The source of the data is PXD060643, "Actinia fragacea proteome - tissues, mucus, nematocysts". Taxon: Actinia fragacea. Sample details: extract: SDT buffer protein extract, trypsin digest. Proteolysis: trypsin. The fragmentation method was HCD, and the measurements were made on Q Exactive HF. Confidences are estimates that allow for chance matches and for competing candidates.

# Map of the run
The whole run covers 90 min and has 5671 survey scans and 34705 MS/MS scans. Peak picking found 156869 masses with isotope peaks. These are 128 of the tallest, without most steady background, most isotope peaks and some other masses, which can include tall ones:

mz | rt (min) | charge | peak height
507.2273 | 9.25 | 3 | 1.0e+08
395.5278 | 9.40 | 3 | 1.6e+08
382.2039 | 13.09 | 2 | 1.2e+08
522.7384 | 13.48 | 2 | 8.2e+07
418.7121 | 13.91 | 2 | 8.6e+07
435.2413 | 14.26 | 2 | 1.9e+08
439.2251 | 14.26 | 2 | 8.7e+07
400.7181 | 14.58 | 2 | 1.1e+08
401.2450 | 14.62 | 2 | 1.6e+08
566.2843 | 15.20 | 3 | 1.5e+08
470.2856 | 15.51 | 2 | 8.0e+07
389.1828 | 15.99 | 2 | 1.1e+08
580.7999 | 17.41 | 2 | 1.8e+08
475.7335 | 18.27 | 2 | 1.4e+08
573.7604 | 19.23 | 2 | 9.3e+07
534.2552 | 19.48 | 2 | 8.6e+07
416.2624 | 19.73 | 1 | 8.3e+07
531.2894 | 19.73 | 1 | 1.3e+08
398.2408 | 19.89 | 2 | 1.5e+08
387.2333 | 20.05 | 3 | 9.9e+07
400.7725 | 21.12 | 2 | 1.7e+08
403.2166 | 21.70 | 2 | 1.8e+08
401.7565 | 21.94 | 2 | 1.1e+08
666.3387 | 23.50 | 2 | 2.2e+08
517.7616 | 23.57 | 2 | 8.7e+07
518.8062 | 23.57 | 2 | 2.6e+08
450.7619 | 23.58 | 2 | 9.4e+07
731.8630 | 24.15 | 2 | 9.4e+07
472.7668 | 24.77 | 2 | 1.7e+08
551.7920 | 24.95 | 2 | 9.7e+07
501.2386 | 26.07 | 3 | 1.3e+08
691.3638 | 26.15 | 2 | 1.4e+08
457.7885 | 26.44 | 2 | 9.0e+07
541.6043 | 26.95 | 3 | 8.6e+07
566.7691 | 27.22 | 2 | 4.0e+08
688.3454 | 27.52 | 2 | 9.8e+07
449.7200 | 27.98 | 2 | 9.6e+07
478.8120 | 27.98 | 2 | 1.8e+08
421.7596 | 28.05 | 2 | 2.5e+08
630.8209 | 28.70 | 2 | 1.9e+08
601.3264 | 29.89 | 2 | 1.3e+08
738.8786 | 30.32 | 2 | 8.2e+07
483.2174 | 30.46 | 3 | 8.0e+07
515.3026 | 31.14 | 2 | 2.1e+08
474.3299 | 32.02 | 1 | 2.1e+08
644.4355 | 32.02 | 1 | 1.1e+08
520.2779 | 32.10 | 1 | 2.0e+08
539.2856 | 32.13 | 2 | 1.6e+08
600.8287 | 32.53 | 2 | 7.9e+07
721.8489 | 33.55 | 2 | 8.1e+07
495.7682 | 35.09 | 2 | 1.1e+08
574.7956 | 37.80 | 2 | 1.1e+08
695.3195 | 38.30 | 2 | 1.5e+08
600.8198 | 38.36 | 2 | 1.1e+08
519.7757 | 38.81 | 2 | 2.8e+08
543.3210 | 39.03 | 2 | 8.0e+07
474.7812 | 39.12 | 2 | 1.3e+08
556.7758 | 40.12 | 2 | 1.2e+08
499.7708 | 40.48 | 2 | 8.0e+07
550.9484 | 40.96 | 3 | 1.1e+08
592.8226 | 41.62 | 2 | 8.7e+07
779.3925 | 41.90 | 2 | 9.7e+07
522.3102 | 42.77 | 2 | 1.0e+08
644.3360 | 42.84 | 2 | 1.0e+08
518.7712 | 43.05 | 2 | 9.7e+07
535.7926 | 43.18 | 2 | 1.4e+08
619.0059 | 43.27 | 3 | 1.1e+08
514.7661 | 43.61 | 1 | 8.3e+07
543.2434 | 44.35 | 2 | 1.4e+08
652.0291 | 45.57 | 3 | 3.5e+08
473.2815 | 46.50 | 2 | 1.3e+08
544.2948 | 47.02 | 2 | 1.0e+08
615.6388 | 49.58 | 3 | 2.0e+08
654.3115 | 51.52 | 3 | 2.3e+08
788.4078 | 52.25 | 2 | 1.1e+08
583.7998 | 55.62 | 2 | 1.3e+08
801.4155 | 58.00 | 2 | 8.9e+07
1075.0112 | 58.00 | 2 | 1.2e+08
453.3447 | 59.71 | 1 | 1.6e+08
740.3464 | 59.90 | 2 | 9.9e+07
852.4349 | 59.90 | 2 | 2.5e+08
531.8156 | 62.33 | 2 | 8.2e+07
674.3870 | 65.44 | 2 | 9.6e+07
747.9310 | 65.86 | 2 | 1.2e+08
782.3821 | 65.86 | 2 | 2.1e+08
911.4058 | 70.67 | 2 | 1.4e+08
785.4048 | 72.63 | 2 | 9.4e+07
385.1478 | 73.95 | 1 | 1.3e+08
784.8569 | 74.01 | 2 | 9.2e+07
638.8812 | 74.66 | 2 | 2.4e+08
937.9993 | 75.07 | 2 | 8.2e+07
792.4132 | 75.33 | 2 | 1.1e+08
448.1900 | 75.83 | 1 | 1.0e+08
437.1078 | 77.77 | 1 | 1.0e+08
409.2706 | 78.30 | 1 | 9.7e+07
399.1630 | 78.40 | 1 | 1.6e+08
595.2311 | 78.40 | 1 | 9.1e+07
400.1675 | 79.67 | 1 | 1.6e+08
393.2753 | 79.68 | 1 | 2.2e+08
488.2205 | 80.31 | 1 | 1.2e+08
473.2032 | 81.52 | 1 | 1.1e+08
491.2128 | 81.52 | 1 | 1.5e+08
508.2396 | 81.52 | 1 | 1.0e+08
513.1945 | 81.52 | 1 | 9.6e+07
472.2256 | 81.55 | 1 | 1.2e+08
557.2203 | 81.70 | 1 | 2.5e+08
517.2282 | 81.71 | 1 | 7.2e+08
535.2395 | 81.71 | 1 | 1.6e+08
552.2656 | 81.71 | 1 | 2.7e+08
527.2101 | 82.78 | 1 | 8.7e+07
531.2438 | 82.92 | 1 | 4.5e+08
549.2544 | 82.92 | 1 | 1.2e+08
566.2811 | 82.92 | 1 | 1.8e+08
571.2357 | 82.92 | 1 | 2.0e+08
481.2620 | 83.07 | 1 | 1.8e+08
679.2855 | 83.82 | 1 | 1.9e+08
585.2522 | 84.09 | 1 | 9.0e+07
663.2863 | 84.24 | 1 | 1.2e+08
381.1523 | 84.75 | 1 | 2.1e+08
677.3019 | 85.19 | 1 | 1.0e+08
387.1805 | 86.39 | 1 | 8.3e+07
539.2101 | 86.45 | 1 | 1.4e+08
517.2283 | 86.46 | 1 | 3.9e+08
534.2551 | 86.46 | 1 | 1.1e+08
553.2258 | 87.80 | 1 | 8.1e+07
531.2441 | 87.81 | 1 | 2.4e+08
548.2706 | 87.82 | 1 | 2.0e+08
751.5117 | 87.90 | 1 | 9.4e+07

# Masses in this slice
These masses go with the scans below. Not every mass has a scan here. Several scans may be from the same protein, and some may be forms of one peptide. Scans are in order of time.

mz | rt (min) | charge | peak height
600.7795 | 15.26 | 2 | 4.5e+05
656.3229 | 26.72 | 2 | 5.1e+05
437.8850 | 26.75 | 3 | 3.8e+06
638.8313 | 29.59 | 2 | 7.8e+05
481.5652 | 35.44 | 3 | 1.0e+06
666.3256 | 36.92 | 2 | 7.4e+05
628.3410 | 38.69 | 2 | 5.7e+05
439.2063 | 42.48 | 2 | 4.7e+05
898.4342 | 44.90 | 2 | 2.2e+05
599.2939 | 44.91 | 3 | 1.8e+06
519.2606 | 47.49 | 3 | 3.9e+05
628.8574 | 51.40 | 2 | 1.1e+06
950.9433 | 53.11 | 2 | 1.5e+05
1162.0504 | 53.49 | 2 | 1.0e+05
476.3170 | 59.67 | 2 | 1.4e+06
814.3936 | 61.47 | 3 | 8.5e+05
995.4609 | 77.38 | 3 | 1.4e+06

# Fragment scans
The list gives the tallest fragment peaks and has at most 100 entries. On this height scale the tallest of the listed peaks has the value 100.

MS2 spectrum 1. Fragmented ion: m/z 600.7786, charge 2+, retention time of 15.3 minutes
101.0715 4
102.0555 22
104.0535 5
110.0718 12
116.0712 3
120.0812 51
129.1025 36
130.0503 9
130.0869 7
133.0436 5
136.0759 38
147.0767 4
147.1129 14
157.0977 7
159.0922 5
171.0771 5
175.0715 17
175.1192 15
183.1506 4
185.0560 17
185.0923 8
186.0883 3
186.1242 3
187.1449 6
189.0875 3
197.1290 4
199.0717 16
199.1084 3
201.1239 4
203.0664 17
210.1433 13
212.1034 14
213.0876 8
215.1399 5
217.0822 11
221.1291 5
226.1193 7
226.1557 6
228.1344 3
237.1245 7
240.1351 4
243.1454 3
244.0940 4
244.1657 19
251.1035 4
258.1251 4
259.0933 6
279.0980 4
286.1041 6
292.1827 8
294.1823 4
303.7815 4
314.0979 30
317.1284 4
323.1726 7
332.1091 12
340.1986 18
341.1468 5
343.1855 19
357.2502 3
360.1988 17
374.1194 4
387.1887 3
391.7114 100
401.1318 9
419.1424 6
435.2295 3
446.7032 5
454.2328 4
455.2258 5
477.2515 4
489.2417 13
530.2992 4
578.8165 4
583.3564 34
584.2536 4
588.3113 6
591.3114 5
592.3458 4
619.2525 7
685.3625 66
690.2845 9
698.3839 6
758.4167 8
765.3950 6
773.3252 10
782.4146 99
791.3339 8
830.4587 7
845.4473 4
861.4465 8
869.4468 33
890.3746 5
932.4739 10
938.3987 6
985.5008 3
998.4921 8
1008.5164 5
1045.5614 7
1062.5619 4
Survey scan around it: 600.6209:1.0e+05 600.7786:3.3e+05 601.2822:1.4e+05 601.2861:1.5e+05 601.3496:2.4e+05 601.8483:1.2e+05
Putative IDs:
#1 DSESPPVEGQR, confident
Labelled peaks: y1 at 175.1192; y3 at 360.1988; y4 at 489.2417; y5 at 588.3113; y6 at 685.3625; y6^2 at 343.1855; y7 at 782.4146; y7^2 at 391.7114; y8 at 869.4468; y8^2 at 435.2295; y9 at 998.4921; b2 at 203.0664; b3 at 332.1091; b4 at 419.1424; y7-17 at 765.3950; b2-18 at 185.0560; b3-18 at 314.0979; b4-18 at 401.1318; a2 at 175.0715; int. SP-28 at 157.0977; int. SP at 185.0923; int. GQ at 186.0883; int. SE-28 at 189.0875; int. PV at 197.1290; int. SE-18 at 199.0717; int. SE at 217.0822; int. PPV at 294.1823; Q immonium at 101.0715; E immonium at 102.0555

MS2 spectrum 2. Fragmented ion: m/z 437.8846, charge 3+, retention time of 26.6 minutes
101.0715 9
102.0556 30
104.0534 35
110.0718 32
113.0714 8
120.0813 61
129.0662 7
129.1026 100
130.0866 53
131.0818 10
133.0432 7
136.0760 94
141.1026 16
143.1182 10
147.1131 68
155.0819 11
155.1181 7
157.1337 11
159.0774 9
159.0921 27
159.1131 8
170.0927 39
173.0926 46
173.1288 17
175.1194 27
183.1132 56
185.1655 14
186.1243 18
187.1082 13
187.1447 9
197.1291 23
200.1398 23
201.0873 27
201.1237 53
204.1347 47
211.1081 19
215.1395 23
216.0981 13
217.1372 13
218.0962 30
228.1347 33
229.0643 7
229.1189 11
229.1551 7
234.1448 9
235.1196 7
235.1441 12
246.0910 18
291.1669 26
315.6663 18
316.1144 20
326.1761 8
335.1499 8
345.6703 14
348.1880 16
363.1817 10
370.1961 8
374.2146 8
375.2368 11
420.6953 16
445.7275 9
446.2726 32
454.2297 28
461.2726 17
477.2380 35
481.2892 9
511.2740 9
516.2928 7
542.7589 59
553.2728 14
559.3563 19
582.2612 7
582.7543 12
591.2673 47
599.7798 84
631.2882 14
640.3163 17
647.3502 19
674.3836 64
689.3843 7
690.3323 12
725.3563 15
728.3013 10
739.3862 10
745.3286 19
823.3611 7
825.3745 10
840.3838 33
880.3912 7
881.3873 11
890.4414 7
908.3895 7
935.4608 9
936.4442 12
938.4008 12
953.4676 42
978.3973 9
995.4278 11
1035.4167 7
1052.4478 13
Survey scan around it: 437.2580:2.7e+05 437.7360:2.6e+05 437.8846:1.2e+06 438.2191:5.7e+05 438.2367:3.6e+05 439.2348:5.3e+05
Putative IDs:
#1 INMLDRDYSGK, confident
Labelled peaks: y1 at 147.1131; y2 at 204.1347; y3 at 291.1669; y4 at 454.2297; y6 at 725.3563; y6^2 at 363.1817; y7 at 840.3838; y7^2 at 420.6953; y8 at 953.4676; y8^2 at 477.2380; y9^2 at 542.7589; y10^2 at 599.7798; b2 at 228.1347; y1-18 at 129.1026; y1-17 at 130.0866; y2-18 at 186.1243; y2-17 at 187.1082; y7-17 at 823.3611; y8-18 at 935.4608; y8-17 at 936.4442; y10-17^2 at 591.2673; b2-17 at 211.1081; a2 at 200.1398; M immonium at 104.0534; Y immonium at 136.0760

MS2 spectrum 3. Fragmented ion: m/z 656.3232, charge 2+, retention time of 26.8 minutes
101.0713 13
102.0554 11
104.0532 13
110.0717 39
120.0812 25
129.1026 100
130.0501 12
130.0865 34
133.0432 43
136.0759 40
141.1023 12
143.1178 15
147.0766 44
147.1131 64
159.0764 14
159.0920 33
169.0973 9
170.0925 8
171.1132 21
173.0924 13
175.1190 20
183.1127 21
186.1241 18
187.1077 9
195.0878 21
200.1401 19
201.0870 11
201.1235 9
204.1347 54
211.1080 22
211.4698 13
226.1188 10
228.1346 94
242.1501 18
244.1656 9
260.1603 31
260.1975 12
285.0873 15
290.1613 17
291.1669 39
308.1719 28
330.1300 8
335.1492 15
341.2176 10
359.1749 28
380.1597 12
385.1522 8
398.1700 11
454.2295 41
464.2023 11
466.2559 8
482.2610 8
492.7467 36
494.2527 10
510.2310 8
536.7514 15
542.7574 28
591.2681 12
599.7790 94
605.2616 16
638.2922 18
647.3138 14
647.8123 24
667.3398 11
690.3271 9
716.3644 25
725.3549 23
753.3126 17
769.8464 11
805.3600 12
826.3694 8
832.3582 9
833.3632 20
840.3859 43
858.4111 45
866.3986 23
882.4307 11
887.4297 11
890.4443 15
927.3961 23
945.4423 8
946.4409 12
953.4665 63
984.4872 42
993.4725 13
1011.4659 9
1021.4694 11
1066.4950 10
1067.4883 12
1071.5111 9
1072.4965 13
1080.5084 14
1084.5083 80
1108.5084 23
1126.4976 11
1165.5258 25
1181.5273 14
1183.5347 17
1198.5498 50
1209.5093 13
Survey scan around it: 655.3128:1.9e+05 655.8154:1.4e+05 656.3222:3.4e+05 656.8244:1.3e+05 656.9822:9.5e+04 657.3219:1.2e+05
The same neutral mass as scan 2, in a different charge state and at about the same time. Recurring here: that scan's y2, y3, y4, y6, y7, y8, y9^2 and y10^2.
Putative IDs:
#1 INMLDRDYSGK, confident
Labelled peaks: y1 at 147.1131; y2 at 204.1347; y3 at 291.1669; y4 at 454.2295; y6 at 725.3549; y7 at 840.3859; y8 at 953.4665; y9 at 1084.5083; y9^2 at 542.7574; y10 at 1198.5498; y10^2 at 599.7790; b2 at 228.1346; b3 at 359.1749; b7 at 858.4111; b8 at 1021.4694; b9 at 1108.5084; b10 at 1165.5258; y1-18 at 129.1026; y1-17 at 130.0865; y2-18 at 186.1241; y2-17 at 187.1077; y9-18 at 1066.4950; y9-17 at 1067.4883; y10-17 at 1181.5273; y10-17^2 at 591.2681; b2-17 at 211.1080; a2 at 200.1401; a9 at 1080.5084; precursor-18^2 at 647.3138; precursor-17^2 at 647.8123; M immonium at 104.0532; Y immonium at 136.0759

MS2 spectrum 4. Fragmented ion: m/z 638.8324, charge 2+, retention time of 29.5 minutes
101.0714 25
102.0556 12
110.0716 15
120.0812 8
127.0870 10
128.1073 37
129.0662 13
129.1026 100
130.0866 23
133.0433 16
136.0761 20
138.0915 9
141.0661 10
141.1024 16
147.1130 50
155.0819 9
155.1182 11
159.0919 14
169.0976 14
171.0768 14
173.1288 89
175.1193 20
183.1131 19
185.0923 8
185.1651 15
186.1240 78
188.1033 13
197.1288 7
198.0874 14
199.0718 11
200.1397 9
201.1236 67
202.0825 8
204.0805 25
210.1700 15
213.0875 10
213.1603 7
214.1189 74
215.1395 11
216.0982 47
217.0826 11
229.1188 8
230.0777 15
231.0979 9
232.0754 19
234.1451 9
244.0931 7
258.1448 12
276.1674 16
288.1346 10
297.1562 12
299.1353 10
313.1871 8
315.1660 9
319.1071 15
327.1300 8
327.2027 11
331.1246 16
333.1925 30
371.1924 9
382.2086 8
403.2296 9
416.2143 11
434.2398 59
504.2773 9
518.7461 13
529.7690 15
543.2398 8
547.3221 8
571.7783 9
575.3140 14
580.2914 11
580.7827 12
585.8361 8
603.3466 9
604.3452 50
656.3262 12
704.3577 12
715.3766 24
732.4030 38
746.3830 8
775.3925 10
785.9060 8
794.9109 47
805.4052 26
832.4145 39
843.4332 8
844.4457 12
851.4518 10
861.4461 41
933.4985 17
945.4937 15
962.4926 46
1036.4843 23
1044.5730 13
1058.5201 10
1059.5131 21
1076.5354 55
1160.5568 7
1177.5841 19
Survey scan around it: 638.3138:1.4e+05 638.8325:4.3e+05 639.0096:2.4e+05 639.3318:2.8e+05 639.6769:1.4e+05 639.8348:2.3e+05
Putative IDs:
#1 VTNTEQGITWK, confident
Labelled peaks: y1 at 147.1130; y2 at 333.1925; y3 at 434.2398; y4 at 547.3221; y5 at 604.3452; y6 at 732.4030; y7 at 861.4461; y8 at 962.4926; y9 at 1076.5354; y10 at 1177.5841; b2 at 201.1236; b3 at 315.1660; b4 at 416.2143; y1-18 at 129.1026; y1-17 at 130.0866; y6-17 at 715.3766; y9-18 at 1058.5201; y9-17 at 1059.5131; y9-18^2 at 529.7690; y10-17 at 1160.5568; y10-18^2 at 580.2914; y10-17^2 at 580.7827; b2-18 at 183.1131; b3-18 at 297.1562; a2 at 173.1288; Q immonium at 101.0714; E immonium at 102.0556; W immonium at 159.0919

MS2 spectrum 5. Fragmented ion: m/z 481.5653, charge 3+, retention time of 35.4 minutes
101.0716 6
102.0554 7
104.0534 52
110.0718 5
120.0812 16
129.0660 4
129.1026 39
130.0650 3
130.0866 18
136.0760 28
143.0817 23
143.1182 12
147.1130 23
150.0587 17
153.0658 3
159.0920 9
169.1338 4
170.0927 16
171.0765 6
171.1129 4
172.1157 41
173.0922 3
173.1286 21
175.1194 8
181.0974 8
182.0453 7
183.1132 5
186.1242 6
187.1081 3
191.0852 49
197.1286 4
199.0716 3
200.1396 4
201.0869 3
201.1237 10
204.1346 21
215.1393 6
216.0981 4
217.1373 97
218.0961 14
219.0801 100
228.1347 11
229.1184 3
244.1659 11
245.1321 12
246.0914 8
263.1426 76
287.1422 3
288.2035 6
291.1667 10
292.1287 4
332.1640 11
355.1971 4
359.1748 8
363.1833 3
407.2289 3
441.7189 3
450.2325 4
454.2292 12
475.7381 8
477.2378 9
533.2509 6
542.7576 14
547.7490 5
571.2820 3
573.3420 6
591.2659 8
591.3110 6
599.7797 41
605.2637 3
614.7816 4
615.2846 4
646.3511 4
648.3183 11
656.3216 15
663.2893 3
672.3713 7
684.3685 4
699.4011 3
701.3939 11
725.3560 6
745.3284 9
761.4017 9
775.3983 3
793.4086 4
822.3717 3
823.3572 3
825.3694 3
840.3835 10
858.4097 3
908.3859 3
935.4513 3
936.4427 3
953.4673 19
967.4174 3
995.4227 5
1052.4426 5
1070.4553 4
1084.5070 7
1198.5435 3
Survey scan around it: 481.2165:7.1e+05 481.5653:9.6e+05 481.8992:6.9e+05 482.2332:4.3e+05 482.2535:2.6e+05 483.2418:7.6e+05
Relative to scan 2, this peptide measures about 131.04 Da heavier. Shared peaks include that scan's y4, y6, y6^2, y7, y8, y8^2, y9^2 and y10^2. Moved by the same mass: scan 2's b2 to 359.1748 (b3 here).
Putative IDs:
#1 MINMLDRDYSGK, confident
Labelled peaks: y1 at 147.1130; y2 at 204.1346; y3 at 291.1667; y4 at 454.2292; y6 at 725.3560; y6^2 at 363.1833; y7 at 840.3835; y8 at 953.4673; y8^2 at 477.2378; y9 at 1084.5070; y9^2 at 542.7576; y10 at 1198.5435; y10^2 at 599.7797; y11^2 at 656.3216; b2 at 245.1321; b3 at 359.1748; y1-18 at 129.1026; y1-17 at 130.0866; y2-18 at 186.1242; y2-17 at 187.1081; y7-18 at 822.3717; y7-17 at 823.3572; y8-18 at 935.4513; y8-17 at 936.4427; y10-17^2 at 591.2659; a2 at 217.1373; M immonium at 104.0534; Y immonium at 136.0760

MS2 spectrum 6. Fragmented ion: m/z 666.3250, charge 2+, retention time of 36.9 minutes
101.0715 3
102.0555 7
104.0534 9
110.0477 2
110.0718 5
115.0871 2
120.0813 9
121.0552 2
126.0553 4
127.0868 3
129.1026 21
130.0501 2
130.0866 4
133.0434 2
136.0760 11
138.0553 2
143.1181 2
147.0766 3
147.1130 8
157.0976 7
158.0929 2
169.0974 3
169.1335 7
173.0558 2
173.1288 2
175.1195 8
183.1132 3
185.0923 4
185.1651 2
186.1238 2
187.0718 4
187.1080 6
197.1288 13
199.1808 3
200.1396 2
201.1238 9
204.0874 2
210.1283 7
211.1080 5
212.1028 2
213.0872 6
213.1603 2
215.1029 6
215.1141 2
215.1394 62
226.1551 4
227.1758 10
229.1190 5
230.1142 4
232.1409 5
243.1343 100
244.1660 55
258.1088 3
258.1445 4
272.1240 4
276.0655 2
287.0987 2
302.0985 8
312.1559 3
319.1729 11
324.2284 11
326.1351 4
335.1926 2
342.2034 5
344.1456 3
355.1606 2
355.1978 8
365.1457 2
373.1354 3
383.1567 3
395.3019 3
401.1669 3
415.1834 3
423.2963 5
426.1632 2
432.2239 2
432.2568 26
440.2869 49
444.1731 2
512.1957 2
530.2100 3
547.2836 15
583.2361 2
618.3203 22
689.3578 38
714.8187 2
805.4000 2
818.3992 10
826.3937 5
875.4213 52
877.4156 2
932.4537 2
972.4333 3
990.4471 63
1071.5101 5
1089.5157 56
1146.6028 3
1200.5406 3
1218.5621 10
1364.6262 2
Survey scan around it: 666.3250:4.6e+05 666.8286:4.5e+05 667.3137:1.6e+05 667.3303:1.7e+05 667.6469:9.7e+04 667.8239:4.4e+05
Putative IDs:
#1 IEVDGEAADLSGR, confident
Labelled peaks: y1 at 175.1195; y2 at 232.1409; y3 at 319.1729; y4 at 432.2568; y5 at 547.2836; y6 at 618.3203; y7 at 689.3578; y8 at 818.3992; y9 at 875.4213; y10 at 990.4471; y11 at 1089.5157; y12 at 1218.5621; b2 at 243.1343; b3 at 342.2034; y1-17 at 158.0929; y2-17 at 215.1141; y10-18 at 972.4333; y11-18 at 1071.5101; y12-18 at 1200.5406; a2 at 215.1394; int. DG at 173.0558; int. LS-28 at 173.1288; int. LS-18 at 183.1132; int. GE at 187.0718; int. VD-28 at 187.1080; int. LS at 201.1238; int. EV-18 at 211.1080; int. VD at 215.1029; int. EV at 229.1190; int. GEA at 258.1088; int. LSG at 258.1445; int. VDG at 272.1240; int. DGE at 302.0985; int. EVD-18 at 326.1351; int. EVD at 344.1456; int. DGEA at 373.1354; int. EVDG at 401.1669; E immonium at 102.0555

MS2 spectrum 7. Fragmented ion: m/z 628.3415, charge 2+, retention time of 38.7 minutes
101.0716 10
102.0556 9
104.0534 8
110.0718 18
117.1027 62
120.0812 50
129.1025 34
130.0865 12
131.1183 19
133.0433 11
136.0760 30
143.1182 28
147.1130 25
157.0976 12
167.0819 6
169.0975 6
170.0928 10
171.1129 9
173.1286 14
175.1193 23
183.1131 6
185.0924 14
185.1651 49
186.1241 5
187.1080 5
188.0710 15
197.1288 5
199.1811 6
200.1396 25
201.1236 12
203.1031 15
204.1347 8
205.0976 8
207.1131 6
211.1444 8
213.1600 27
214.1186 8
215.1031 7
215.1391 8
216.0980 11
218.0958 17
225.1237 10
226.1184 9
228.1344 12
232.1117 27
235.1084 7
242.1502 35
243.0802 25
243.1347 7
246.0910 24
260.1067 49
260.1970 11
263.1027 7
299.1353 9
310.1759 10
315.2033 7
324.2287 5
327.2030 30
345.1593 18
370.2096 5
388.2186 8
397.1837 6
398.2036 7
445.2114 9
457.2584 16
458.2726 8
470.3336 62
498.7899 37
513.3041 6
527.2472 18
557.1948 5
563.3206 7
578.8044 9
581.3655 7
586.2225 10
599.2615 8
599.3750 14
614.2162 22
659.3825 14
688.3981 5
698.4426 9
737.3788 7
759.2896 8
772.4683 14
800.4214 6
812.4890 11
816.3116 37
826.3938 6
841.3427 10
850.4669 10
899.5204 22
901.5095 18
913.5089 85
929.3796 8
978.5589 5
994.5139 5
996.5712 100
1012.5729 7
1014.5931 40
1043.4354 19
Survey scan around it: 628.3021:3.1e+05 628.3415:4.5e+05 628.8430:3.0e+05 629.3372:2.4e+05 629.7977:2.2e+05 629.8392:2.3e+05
Putative IDs:
#1 VC[+57.0215]PSNVEPLLK, confident
Labelled peaks: y1 at 147.1130; y2 at 260.1970; y4 at 470.3336; y5 at 599.3750; y6 at 698.4426; y7 at 812.4890; y8 at 899.5204; y9 at 996.5712; y9^2 at 498.7899; y10^2 at 578.8044; b2 at 260.1067; y1-18 at 129.1025; y1-17 at 130.0865; y5-18 at 581.3655; y9-18 at 978.5589; a2 at 232.1117; int. PSN at 299.1353; int. PLL at 324.2287; int. PSNV at 398.2036; int. PSNVE at 527.2472; E immonium at 102.0556; C(cam) immonium at 133.0433

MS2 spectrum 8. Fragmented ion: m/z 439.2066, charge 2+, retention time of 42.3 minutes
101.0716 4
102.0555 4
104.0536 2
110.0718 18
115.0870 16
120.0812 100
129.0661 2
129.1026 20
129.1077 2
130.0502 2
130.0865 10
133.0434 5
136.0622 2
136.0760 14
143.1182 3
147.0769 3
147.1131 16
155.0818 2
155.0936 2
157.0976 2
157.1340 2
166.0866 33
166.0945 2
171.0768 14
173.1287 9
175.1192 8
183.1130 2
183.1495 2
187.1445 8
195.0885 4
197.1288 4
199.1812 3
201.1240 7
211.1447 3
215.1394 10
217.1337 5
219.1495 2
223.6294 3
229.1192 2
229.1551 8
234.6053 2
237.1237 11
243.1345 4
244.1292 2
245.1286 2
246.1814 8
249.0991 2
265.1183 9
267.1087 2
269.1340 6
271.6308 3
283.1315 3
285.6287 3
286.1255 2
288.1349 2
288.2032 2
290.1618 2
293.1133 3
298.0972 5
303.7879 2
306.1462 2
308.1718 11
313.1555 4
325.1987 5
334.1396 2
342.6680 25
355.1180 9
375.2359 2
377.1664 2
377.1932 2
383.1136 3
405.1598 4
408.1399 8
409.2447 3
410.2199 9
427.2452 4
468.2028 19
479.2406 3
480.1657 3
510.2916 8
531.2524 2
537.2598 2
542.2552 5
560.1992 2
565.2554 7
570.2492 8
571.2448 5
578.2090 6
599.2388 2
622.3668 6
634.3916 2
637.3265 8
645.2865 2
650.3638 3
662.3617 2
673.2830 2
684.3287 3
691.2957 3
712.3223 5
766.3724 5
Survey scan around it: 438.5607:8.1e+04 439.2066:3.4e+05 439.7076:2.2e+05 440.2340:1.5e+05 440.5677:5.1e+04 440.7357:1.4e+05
Putative IDs: no confident match

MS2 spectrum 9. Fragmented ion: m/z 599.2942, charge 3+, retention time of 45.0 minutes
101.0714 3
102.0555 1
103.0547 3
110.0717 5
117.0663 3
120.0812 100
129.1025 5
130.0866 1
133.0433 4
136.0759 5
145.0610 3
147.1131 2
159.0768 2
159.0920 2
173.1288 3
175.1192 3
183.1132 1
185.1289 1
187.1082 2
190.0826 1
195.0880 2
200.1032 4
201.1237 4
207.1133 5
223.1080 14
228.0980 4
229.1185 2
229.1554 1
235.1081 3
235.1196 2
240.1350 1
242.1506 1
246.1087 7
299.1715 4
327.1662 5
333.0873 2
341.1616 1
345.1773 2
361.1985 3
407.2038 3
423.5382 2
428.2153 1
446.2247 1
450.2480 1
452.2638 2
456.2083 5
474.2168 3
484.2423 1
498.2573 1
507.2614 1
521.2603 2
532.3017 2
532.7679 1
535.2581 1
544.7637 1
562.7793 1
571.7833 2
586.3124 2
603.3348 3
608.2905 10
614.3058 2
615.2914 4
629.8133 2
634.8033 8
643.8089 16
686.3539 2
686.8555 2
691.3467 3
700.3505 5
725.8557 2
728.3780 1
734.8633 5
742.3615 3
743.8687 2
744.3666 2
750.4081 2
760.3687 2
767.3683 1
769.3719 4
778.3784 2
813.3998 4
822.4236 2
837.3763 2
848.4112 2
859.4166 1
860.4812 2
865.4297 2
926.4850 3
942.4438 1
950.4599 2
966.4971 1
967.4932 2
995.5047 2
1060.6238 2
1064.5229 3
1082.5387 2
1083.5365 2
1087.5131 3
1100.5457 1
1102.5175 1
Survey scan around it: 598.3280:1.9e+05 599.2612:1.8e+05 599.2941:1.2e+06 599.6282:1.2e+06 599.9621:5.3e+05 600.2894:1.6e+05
Putative IDs:
#1 SGTVEPHELHQALSSFG, confident
Labelled peaks: y2 at 223.1080; b2 at 145.0610; b3 at 246.1087; b4 at 345.1773; b5 at 474.2168; b8 at 837.3763; b9 at 950.4599; b10 at 1087.5131; b11^2 at 608.2905; b12^2 at 643.8089; b13^2 at 700.3505; b14^2 at 743.8687; y7-18 at 691.3467; y14-17^2 at 767.3683; b3-18 at 228.0980; b4-18 at 327.1662; b5-18 at 456.2083; b10-18^2 at 535.2581; b12-18^2 at 634.8033; b14-18^2 at 734.8633; b15-18^2 at 778.3784; a2 at 117.0663; a5 at 446.2247; int. GT at 159.0768; int. TV-28 at 173.1288; int. TV-18 at 183.1132; int. AL at 185.1289; int. QA at 200.1032; int. TV at 201.1237; int. SF-28 at 207.1133; int. VE at 229.1185; int. SF at 235.1081; int. PH at 235.1196; int. LHQA at 450.2480; int. PHELH at 614.3058; int. PHELHQ at 742.3615; Q immonium at 101.0714; E immonium at 102.0555; H immonium at 110.0717; F immonium at 120.0812; b14^2 M+1 at 744.3666

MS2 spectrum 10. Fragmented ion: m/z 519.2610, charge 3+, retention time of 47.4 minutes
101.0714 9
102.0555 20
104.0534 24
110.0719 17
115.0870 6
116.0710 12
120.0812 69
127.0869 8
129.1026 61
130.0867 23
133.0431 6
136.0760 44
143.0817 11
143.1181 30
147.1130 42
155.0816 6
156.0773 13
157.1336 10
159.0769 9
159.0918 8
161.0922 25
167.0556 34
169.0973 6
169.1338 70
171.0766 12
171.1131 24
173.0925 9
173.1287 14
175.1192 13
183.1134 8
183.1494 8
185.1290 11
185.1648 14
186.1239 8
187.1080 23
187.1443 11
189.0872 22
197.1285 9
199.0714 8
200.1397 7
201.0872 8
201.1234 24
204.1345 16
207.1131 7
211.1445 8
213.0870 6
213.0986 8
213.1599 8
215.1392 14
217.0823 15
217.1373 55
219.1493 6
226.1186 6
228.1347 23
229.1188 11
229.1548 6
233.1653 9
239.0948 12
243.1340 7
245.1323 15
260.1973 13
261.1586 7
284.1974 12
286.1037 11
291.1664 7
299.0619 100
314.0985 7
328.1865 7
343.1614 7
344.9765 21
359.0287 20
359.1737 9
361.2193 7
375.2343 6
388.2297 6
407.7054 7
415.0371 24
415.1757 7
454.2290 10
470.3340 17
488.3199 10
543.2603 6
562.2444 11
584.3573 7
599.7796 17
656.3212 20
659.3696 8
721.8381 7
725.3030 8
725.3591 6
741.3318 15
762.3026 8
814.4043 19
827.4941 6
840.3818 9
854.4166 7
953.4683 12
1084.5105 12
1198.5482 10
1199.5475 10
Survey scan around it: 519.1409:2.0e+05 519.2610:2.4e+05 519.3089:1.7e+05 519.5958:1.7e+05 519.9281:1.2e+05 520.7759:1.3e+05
Against scan 5, this peptide measures about 113.09 Da heavier. Recurring here: that scan's y4, y6, y7, y8, y9, y10, y10^2 and y11^2.
Putative IDs:
#1 LMINMLDRDYSGK, confident
Labelled peaks: y1 at 147.1130; y2 at 204.1345; y3 at 291.1664; y4 at 454.2290; y6 at 725.3591; y7 at 840.3818; y8 at 953.4683; y9 at 1084.5105; y10 at 1198.5482; y10^2 at 599.7796; y11^2 at 656.3212; y12^2 at 721.8381; b2 at 245.1323; y1-18 at 129.1026; y1-17 at 130.0867; y2-18 at 186.1239; y2-17 at 187.1080; b9-17^2 at 543.2603; a2 at 217.1373; int. MIN at 359.1737; M immonium at 104.0534; Y immonium at 136.0760; y10 M+1 at 1199.5475

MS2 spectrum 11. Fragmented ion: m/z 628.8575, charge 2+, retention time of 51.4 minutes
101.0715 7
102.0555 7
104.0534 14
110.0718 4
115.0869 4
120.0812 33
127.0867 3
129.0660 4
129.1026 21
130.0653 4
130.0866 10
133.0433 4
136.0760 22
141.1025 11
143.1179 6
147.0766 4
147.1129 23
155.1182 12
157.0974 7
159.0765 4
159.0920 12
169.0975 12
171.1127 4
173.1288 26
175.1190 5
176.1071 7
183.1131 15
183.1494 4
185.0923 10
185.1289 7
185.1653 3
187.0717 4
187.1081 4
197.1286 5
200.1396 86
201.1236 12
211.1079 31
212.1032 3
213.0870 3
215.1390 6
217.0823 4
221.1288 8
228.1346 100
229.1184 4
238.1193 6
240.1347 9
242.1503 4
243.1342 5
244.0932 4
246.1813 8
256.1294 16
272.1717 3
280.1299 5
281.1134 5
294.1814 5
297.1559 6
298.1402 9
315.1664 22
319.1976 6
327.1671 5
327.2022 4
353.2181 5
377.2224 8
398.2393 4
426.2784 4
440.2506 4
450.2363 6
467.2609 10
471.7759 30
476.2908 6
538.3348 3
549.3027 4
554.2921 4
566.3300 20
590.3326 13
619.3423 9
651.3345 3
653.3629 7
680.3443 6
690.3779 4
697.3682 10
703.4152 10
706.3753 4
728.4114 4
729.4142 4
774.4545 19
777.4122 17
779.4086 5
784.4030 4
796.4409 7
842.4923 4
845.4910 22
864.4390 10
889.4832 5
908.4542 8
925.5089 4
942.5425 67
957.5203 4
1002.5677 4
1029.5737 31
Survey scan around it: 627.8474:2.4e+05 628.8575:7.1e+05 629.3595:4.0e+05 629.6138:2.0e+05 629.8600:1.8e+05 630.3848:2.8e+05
Putative IDs:
#1 NLSPAALNVMVK, confident
Labelled peaks: y1 at 147.1129; y2 at 246.1813; y3 at 377.2224; y4 at 476.2908; y5 at 590.3326; y6 at 703.4152; y7 at 774.4545; y8 at 845.4910; y9 at 942.5425; y9^2 at 471.7759; y10 at 1029.5737; b2 at 228.1346; b3 at 315.1664; b6 at 554.2921; y1-18 at 129.1026; y1-17 at 130.0866; b2-17 at 211.1079; b3-18 at 297.1559; b3-17 at 298.1402; a2 at 200.1396; int. PA-28 at 141.1025; int. SP-28 at 157.0974; int. PA at 169.0975; int. LS-28 at 173.1288; int. LS-18 at 183.1131; int. SP at 185.0923; int. AL at 185.1289; int. LS at 201.1236; int. SPA-18 at 238.1193; int. PAA at 240.1347; int. SPA at 256.1294; int. SPAA at 327.1671; int. LNV at 327.2022; int. PAAL at 353.2181; int. ALNV at 398.2393; int. PAALN at 467.2609; int. PAALNV at 566.3300; M immonium at 104.0534

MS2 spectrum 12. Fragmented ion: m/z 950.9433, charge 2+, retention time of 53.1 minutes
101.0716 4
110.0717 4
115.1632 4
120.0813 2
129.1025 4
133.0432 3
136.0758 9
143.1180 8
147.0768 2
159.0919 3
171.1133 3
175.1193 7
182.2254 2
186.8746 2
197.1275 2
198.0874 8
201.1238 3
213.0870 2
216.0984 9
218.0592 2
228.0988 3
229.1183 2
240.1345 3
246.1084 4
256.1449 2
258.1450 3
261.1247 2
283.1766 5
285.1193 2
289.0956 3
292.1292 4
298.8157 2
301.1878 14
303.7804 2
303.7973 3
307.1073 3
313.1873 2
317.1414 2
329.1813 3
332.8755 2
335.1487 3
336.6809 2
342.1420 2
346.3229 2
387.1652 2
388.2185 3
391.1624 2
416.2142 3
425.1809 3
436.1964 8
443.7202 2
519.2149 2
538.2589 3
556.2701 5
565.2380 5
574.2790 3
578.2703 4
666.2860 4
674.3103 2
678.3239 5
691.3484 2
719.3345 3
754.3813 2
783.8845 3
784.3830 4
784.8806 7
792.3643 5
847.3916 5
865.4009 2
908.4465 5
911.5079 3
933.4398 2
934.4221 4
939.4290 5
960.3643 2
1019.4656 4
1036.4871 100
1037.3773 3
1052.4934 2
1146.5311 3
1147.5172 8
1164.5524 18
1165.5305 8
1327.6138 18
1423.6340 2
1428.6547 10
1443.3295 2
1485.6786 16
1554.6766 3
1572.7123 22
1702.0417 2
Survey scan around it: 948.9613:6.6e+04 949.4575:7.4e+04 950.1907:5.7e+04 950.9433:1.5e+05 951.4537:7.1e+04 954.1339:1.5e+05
Putative IDs:
#1 ASGISGTYQPFNLETC[+57.0215]R, confident
Labelled peaks: y1 at 175.1193; y2 at 335.1487; y3 at 436.1964; y4 at 565.2380; y5 at 678.3239; y6 at 792.3643; y7 at 939.4290; y8 at 1036.4871; y9 at 1164.5524; y10 at 1327.6138; y11 at 1428.6547; y12 at 1485.6786; y13 at 1572.7123; b3 at 216.0984; b4 at 329.1813; b5 at 416.2142; b7 at 574.2790; b9 at 865.4009; y2-18 at 317.1414; y8-17 at 1019.4656; y9-18 at 1146.5311; y9-17 at 1147.5172; b3-18 at 198.0874; b7-18 at 556.2701; b8-18 at 719.3345; b9-18 at 847.3916; a4 at 301.1878; a5 at 388.2185; int. GI-28 at 143.1180; int. GI at 171.1133; int. IS at 201.1238; int. SGT-18 at 228.0988; int. SGI-18 at 240.1345; int. SGT at 246.1084; int. SGI at 258.1450; int. YQ at 292.1292; Q immonium at 101.0716; F immonium at 120.0813; C(cam) immonium at 133.0432; Y immonium at 136.0758

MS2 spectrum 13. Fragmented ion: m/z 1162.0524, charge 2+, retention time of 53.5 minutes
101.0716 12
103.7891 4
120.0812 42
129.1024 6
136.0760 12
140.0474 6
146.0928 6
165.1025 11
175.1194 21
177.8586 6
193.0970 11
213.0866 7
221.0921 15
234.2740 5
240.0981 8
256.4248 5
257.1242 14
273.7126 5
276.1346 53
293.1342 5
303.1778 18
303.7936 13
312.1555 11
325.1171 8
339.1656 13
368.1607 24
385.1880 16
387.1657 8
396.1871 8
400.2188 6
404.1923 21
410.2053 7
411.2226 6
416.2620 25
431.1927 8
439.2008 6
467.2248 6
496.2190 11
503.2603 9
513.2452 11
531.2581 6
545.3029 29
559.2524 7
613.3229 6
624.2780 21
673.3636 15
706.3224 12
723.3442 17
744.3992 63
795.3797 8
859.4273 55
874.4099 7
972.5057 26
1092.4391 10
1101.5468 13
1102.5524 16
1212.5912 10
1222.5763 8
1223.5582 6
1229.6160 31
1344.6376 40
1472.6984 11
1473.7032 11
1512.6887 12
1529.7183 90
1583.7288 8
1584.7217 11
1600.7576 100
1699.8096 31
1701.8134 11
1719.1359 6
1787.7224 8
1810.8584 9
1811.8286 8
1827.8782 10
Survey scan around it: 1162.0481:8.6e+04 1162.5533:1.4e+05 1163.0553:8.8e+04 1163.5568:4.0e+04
Putative IDs:
#1 GYFQQVAGQDQEIDAQELQR, confident
Labelled peaks: y1 at 175.1194; y2 at 303.1778; y3 at 416.2620; y4 at 545.3029; y5 at 673.3636; y6 at 744.3992; y7 at 859.4273; y8 at 972.5057; y9 at 1101.5468; y10 at 1229.6160; y11 at 1344.6376; y12 at 1472.6984; y13 at 1529.7183; y14 at 1600.7576; y16 at 1827.8782; b2 at 221.0921; b3 at 368.1607; b4 at 496.2190; b5 at 624.2780; b6 at 723.3442; y10-17 at 1212.5912; y13-17 at 1512.6887; y14-17 at 1583.7288; y16-17 at 1810.8584; b6-17 at 706.3224; a2 at 193.0970; int. QQ at 257.1242; int. FQ at 276.1346; int. FQQ at 404.1923; int. YFQ at 439.2008; int. FQQV at 503.2603; Q immonium at 101.0716; F immonium at 120.0812; Y immonium at 136.0760; y9 M+1 at 1102.5524; y12 M+1 at 1473.7032; y14-17 M+1 at 1584.7217

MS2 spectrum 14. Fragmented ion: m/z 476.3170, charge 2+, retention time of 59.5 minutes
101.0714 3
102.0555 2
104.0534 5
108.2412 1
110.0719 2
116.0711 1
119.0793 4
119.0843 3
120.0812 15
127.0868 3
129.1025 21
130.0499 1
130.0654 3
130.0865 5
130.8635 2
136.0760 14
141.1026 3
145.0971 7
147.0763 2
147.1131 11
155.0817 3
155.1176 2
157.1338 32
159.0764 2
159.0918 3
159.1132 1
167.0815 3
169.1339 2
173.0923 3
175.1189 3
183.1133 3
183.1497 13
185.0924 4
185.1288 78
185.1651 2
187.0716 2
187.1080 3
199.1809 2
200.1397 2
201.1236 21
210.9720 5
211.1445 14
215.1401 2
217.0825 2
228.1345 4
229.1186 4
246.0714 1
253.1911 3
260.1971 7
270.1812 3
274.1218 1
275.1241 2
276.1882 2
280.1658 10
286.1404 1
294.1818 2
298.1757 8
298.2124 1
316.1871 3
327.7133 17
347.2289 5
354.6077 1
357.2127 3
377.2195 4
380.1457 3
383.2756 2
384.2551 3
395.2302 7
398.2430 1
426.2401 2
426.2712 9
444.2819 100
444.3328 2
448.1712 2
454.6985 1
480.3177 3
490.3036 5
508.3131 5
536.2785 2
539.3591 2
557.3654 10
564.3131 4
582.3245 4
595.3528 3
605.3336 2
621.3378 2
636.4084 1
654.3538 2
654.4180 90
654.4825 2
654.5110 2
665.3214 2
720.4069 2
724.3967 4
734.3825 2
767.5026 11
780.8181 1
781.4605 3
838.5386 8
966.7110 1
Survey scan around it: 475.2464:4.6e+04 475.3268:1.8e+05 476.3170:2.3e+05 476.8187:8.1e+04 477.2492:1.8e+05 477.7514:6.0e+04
Putative IDs:
#1 IAIPLPSLK, confident
Labelled peaks: y1 at 147.1131; y2 at 260.1971; y3 at 347.2289; y4 at 444.2819; y5 at 557.3654; y6 at 654.4180; y6^2 at 327.7133; y7 at 767.5026; y7^2 at 384.2551; y8 at 838.5386; b2 at 185.1288; b3 at 298.2124; y1-18 at 129.1025; y1-17 at 130.0865; y4-18 at 426.2712; y5-18 at 539.3591; y5-18^2 at 270.1812; y6-18 at 636.4084; a2 at 157.1338; int. PS-18 at 167.0815; int. SL-18 at 183.1133; int. IP-28 at 183.1497; int. PS at 185.0924; int. SL at 201.1236; int. IP at 211.1445; int. LPS-18 at 280.1658; int. LPS at 298.1757; int. PLPS at 395.2302; int. PLPSL at 508.3131

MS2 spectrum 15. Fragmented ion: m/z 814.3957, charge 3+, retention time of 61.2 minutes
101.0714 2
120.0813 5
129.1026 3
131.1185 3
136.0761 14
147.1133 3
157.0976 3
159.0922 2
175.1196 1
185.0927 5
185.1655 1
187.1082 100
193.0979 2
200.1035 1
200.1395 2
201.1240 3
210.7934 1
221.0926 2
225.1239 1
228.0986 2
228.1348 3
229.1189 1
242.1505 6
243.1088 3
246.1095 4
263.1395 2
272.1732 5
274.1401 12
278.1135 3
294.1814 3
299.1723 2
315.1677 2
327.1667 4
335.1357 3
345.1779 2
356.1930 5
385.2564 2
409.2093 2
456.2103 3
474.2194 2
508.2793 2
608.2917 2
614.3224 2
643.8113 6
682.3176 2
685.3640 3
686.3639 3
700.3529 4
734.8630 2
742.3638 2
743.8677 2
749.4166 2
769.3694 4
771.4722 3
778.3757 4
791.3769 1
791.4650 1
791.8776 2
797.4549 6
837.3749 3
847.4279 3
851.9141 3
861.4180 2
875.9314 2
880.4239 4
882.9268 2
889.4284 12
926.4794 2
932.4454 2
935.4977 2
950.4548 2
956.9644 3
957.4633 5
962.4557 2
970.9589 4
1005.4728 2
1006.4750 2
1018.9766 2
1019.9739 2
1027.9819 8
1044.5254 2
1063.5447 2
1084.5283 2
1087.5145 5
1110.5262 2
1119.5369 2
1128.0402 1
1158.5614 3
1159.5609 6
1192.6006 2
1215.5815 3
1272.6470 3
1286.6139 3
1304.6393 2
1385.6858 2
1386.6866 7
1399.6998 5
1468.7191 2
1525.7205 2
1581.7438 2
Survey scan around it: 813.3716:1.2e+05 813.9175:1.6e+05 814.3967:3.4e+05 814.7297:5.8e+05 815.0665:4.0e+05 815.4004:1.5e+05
Compared with scan 9, this peptide measures about 645.30 Da heavier. Recurring here: that scan's b5, b8, b9, b10, b11^2, b12^2, b13^2 and b14^2.
Putative IDs:
#1 SGTVEPHELHQALSSFGYNLSPA, confident
Labelled peaks: y2 at 187.1082; y3 at 274.1401; b3 at 246.1095; b4 at 345.1779; b5 at 474.2194; b8 at 837.3749; b9 at 950.4548; b10 at 1087.5145; b11 at 1215.5815; b11^2 at 608.2917; b12 at 1286.6139; b12^2 at 643.8113; b13 at 1399.6998; b13^2 at 700.3529; b14^2 at 743.8677; b17^2 at 889.4284; b18^2 at 970.9589; b19^2 at 1027.9819; b20^2 at 1084.5283; b21^2 at 1128.0402; b3-18 at 228.0986; b4-18 at 327.1667; b5-18 at 456.2103; b9-18 at 932.4454; b14-18 at 1468.7191; b14-18^2 at 734.8630; b15-18^2 at 778.3757; b16-18^2 at 851.9141; b17-18^2 at 880.4239; b18-17^2 at 962.4557; b19-18^2 at 1018.9766; b21-17^2 at 1119.5369; int. SP-28 at 157.0976; int. SP at 185.0927; int. GY-28 at 193.0979; int. QA at 200.1035; int. NL-28 at 200.1395; int. TV at 201.1240; int. GY at 221.0926; int. NL at 228.1348; int. VE at 229.1189; int. YN at 278.1135; int. NLS at 315.1677; int. GYN at 335.1357; int. PHELHQ at 742.3638; Q immonium at 101.0714; F immonium at 120.0813; Y immonium at 136.0761

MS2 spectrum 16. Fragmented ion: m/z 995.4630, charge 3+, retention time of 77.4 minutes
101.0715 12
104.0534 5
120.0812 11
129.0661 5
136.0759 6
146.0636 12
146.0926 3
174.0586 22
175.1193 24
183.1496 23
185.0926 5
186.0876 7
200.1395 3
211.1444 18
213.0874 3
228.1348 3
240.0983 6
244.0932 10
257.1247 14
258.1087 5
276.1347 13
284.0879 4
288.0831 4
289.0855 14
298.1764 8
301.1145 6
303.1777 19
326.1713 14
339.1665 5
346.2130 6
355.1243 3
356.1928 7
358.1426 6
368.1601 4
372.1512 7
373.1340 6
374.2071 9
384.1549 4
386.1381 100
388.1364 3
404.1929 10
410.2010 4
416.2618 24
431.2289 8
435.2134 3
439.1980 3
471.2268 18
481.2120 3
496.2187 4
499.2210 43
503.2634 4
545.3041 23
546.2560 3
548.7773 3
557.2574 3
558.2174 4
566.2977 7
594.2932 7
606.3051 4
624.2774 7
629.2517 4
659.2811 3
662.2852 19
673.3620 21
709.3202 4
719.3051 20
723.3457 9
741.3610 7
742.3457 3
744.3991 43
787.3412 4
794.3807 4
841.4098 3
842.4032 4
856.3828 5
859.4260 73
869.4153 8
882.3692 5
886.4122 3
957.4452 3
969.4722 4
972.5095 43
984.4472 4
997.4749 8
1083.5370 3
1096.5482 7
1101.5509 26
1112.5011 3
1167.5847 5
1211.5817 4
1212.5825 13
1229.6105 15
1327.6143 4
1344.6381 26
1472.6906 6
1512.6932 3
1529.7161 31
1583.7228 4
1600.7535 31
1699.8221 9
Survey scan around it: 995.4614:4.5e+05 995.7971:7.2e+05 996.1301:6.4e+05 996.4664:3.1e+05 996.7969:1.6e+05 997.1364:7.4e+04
Against scan 13, this peptide measures about 661.28 Da heavier. Shared peaks include scan 13's y7, y8, y9, y10, y11, y12, y13 and y14. Moved by the same mass: that scan's b2 to 882.3692 (b7 here).
Putative IDs:
#1 [+42.0106]-MDPLYGYFQQVAGQDQEIDAQELQR, confident
Labelled peaks: y1 at 175.1193; y2 at 303.1777; y3 at 416.2618; y4 at 545.3041; y5 at 673.3620; y6 at 744.3991; y7 at 859.4260; y8 at 972.5095; y9 at 1101.5509; y10 at 1229.6105; y11 at 1344.6381; y12 at 1472.6906; y13 at 1529.7161; y14 at 1600.7535; y15 at 1699.8221; b1 at 174.0586; b2 at 289.0855; b3 at 386.1381; b4 at 499.2210; b5 at 662.2852; b6 at 719.3051; b7 at 882.3692; b13 at 1512.6932; y7-18 at 841.4098; y7-17 at 842.4032; y9-18 at 1083.5370; y10-17 at 1212.5825; y10-18^2 at 606.3051; y11-17 at 1327.6143; y14-17 at 1583.7228; y17-18^2 at 969.4722; b4-18 at 481.2120; a1 at 146.0636; a3 at 358.1426; a4 at 471.2268; int. AG at 129.0661; int. PL-28 at 183.1496; int. DP-28 at 185.0926; int. GQ at 186.0876; int. QV-28 at 200.1395; int. PL at 211.1444; int. DP at 213.0874; int. QV at 228.1348; int. QE-18 at 240.0983; int. QD at 244.0932; int. QQ at 257.1247; int. QE at 258.1087; int. FQ at 276.1347; int. GQD at 301.1145; int. DPL at 326.1713; int. DQE-18 at 355.1243; int. QQV at 356.1928; int. GYF at 368.1601; int. QDQ at 372.1512; int. DQE at 373.1340; int. PLY at 374.2071; int. YGY at 384.1549; int. FQQ at 404.1929; int. PLYG at 431.2289; int. YFQ at 439.1980; int. GYFQ at 496.2187; int. FQQV at 503.2634; int. PLYGY at 594.2932; int. PLYGYF at 741.3610; Q immonium at 101.0715; M immonium at 104.0534; F immonium at 120.0812; Y immonium at 136.0759

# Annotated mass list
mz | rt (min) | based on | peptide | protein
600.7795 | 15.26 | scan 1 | DSESPPVEGQR | Nicotinate phosphoribosyltransferase (A0A6P8HA28)
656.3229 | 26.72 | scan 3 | INMLDRDYSGK | Sorcin-like isoform X1 (A0A6P8IVC6)
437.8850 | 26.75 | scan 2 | INMLDRDYSGK | Sorcin-like isoform X1 (A0A6P8IVC6)
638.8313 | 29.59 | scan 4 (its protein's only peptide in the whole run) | VTNTEQGITWK | Uncharacterized protein LOC116299739 (A0A6P8IAS4) (rests on one peptide)
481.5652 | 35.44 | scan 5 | MINMLDRDYSGK | Sorcin-like isoform X1 (A0A6P8IVC6)
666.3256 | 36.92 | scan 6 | IEVDGEAADLSGR | Caldesmon-like isoform X1 (A0A6P8I7L5)
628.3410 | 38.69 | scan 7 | VC[+57.0215]PSNVEPLLK | Nicotinate phosphoribosyltransferase (A0A6P8HA28)
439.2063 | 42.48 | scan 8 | unlabelled | -
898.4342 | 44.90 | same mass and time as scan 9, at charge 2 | SGTVEPHELHQALSSFG | Sorcin-like isoform X1 (A0A6P8IVC6)
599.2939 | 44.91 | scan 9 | SGTVEPHELHQALSSFG | Sorcin-like isoform X1 (A0A6P8IVC6)
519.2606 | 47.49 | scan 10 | LMINMLDRDYSGK | Sorcin-like isoform X1 (A0A6P8IVC6)
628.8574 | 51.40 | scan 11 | NLSPAALNVMVK | Sorcin-like isoform X1 (A0A6P8IVC6)
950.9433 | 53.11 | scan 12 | ASGISGTYQPFNLETC[+57.0215]R | Sorcin-like isoform X1 (A0A6P8IVC6)
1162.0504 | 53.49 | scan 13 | GYFQQVAGQDQEIDAQELQR | Sorcin-like isoform X1 (A0A6P8IVC6)
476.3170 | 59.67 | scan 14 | IAIPLPSLK | Nicotinate phosphoribosyltransferase (A0A6P8HA28)
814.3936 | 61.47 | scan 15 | SGTVEPHELHQALSSFGYNLSPA | Sorcin-like isoform X1 (A0A6P8IVC6)
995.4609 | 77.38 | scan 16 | [+42.0106]-MDPLYGYFQQVAGQDQEIDAQELQR | Sorcin-like isoform X1 (A0A6P8IVC6)

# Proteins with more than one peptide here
- Scans 1, 7 and 14: 3 peptides of Nicotinate phosphoribosyltransferase (LOC116290418, A0A6P8HA28, Actinia tenebrosa). These scans cover residues 436-446, 461-471 and 479-487 of its 539 residues.
- Scans 2, 3, 5, 9, 10, 11, 12, 13, 15 and 16: 9 peptides of Sorcin-like isoform X1 (LOC116305206, A0A6P8IVC6, Actinia tenebrosa). These scans cover residues 24-48, 52-81 and 109-138 of its 190 residues.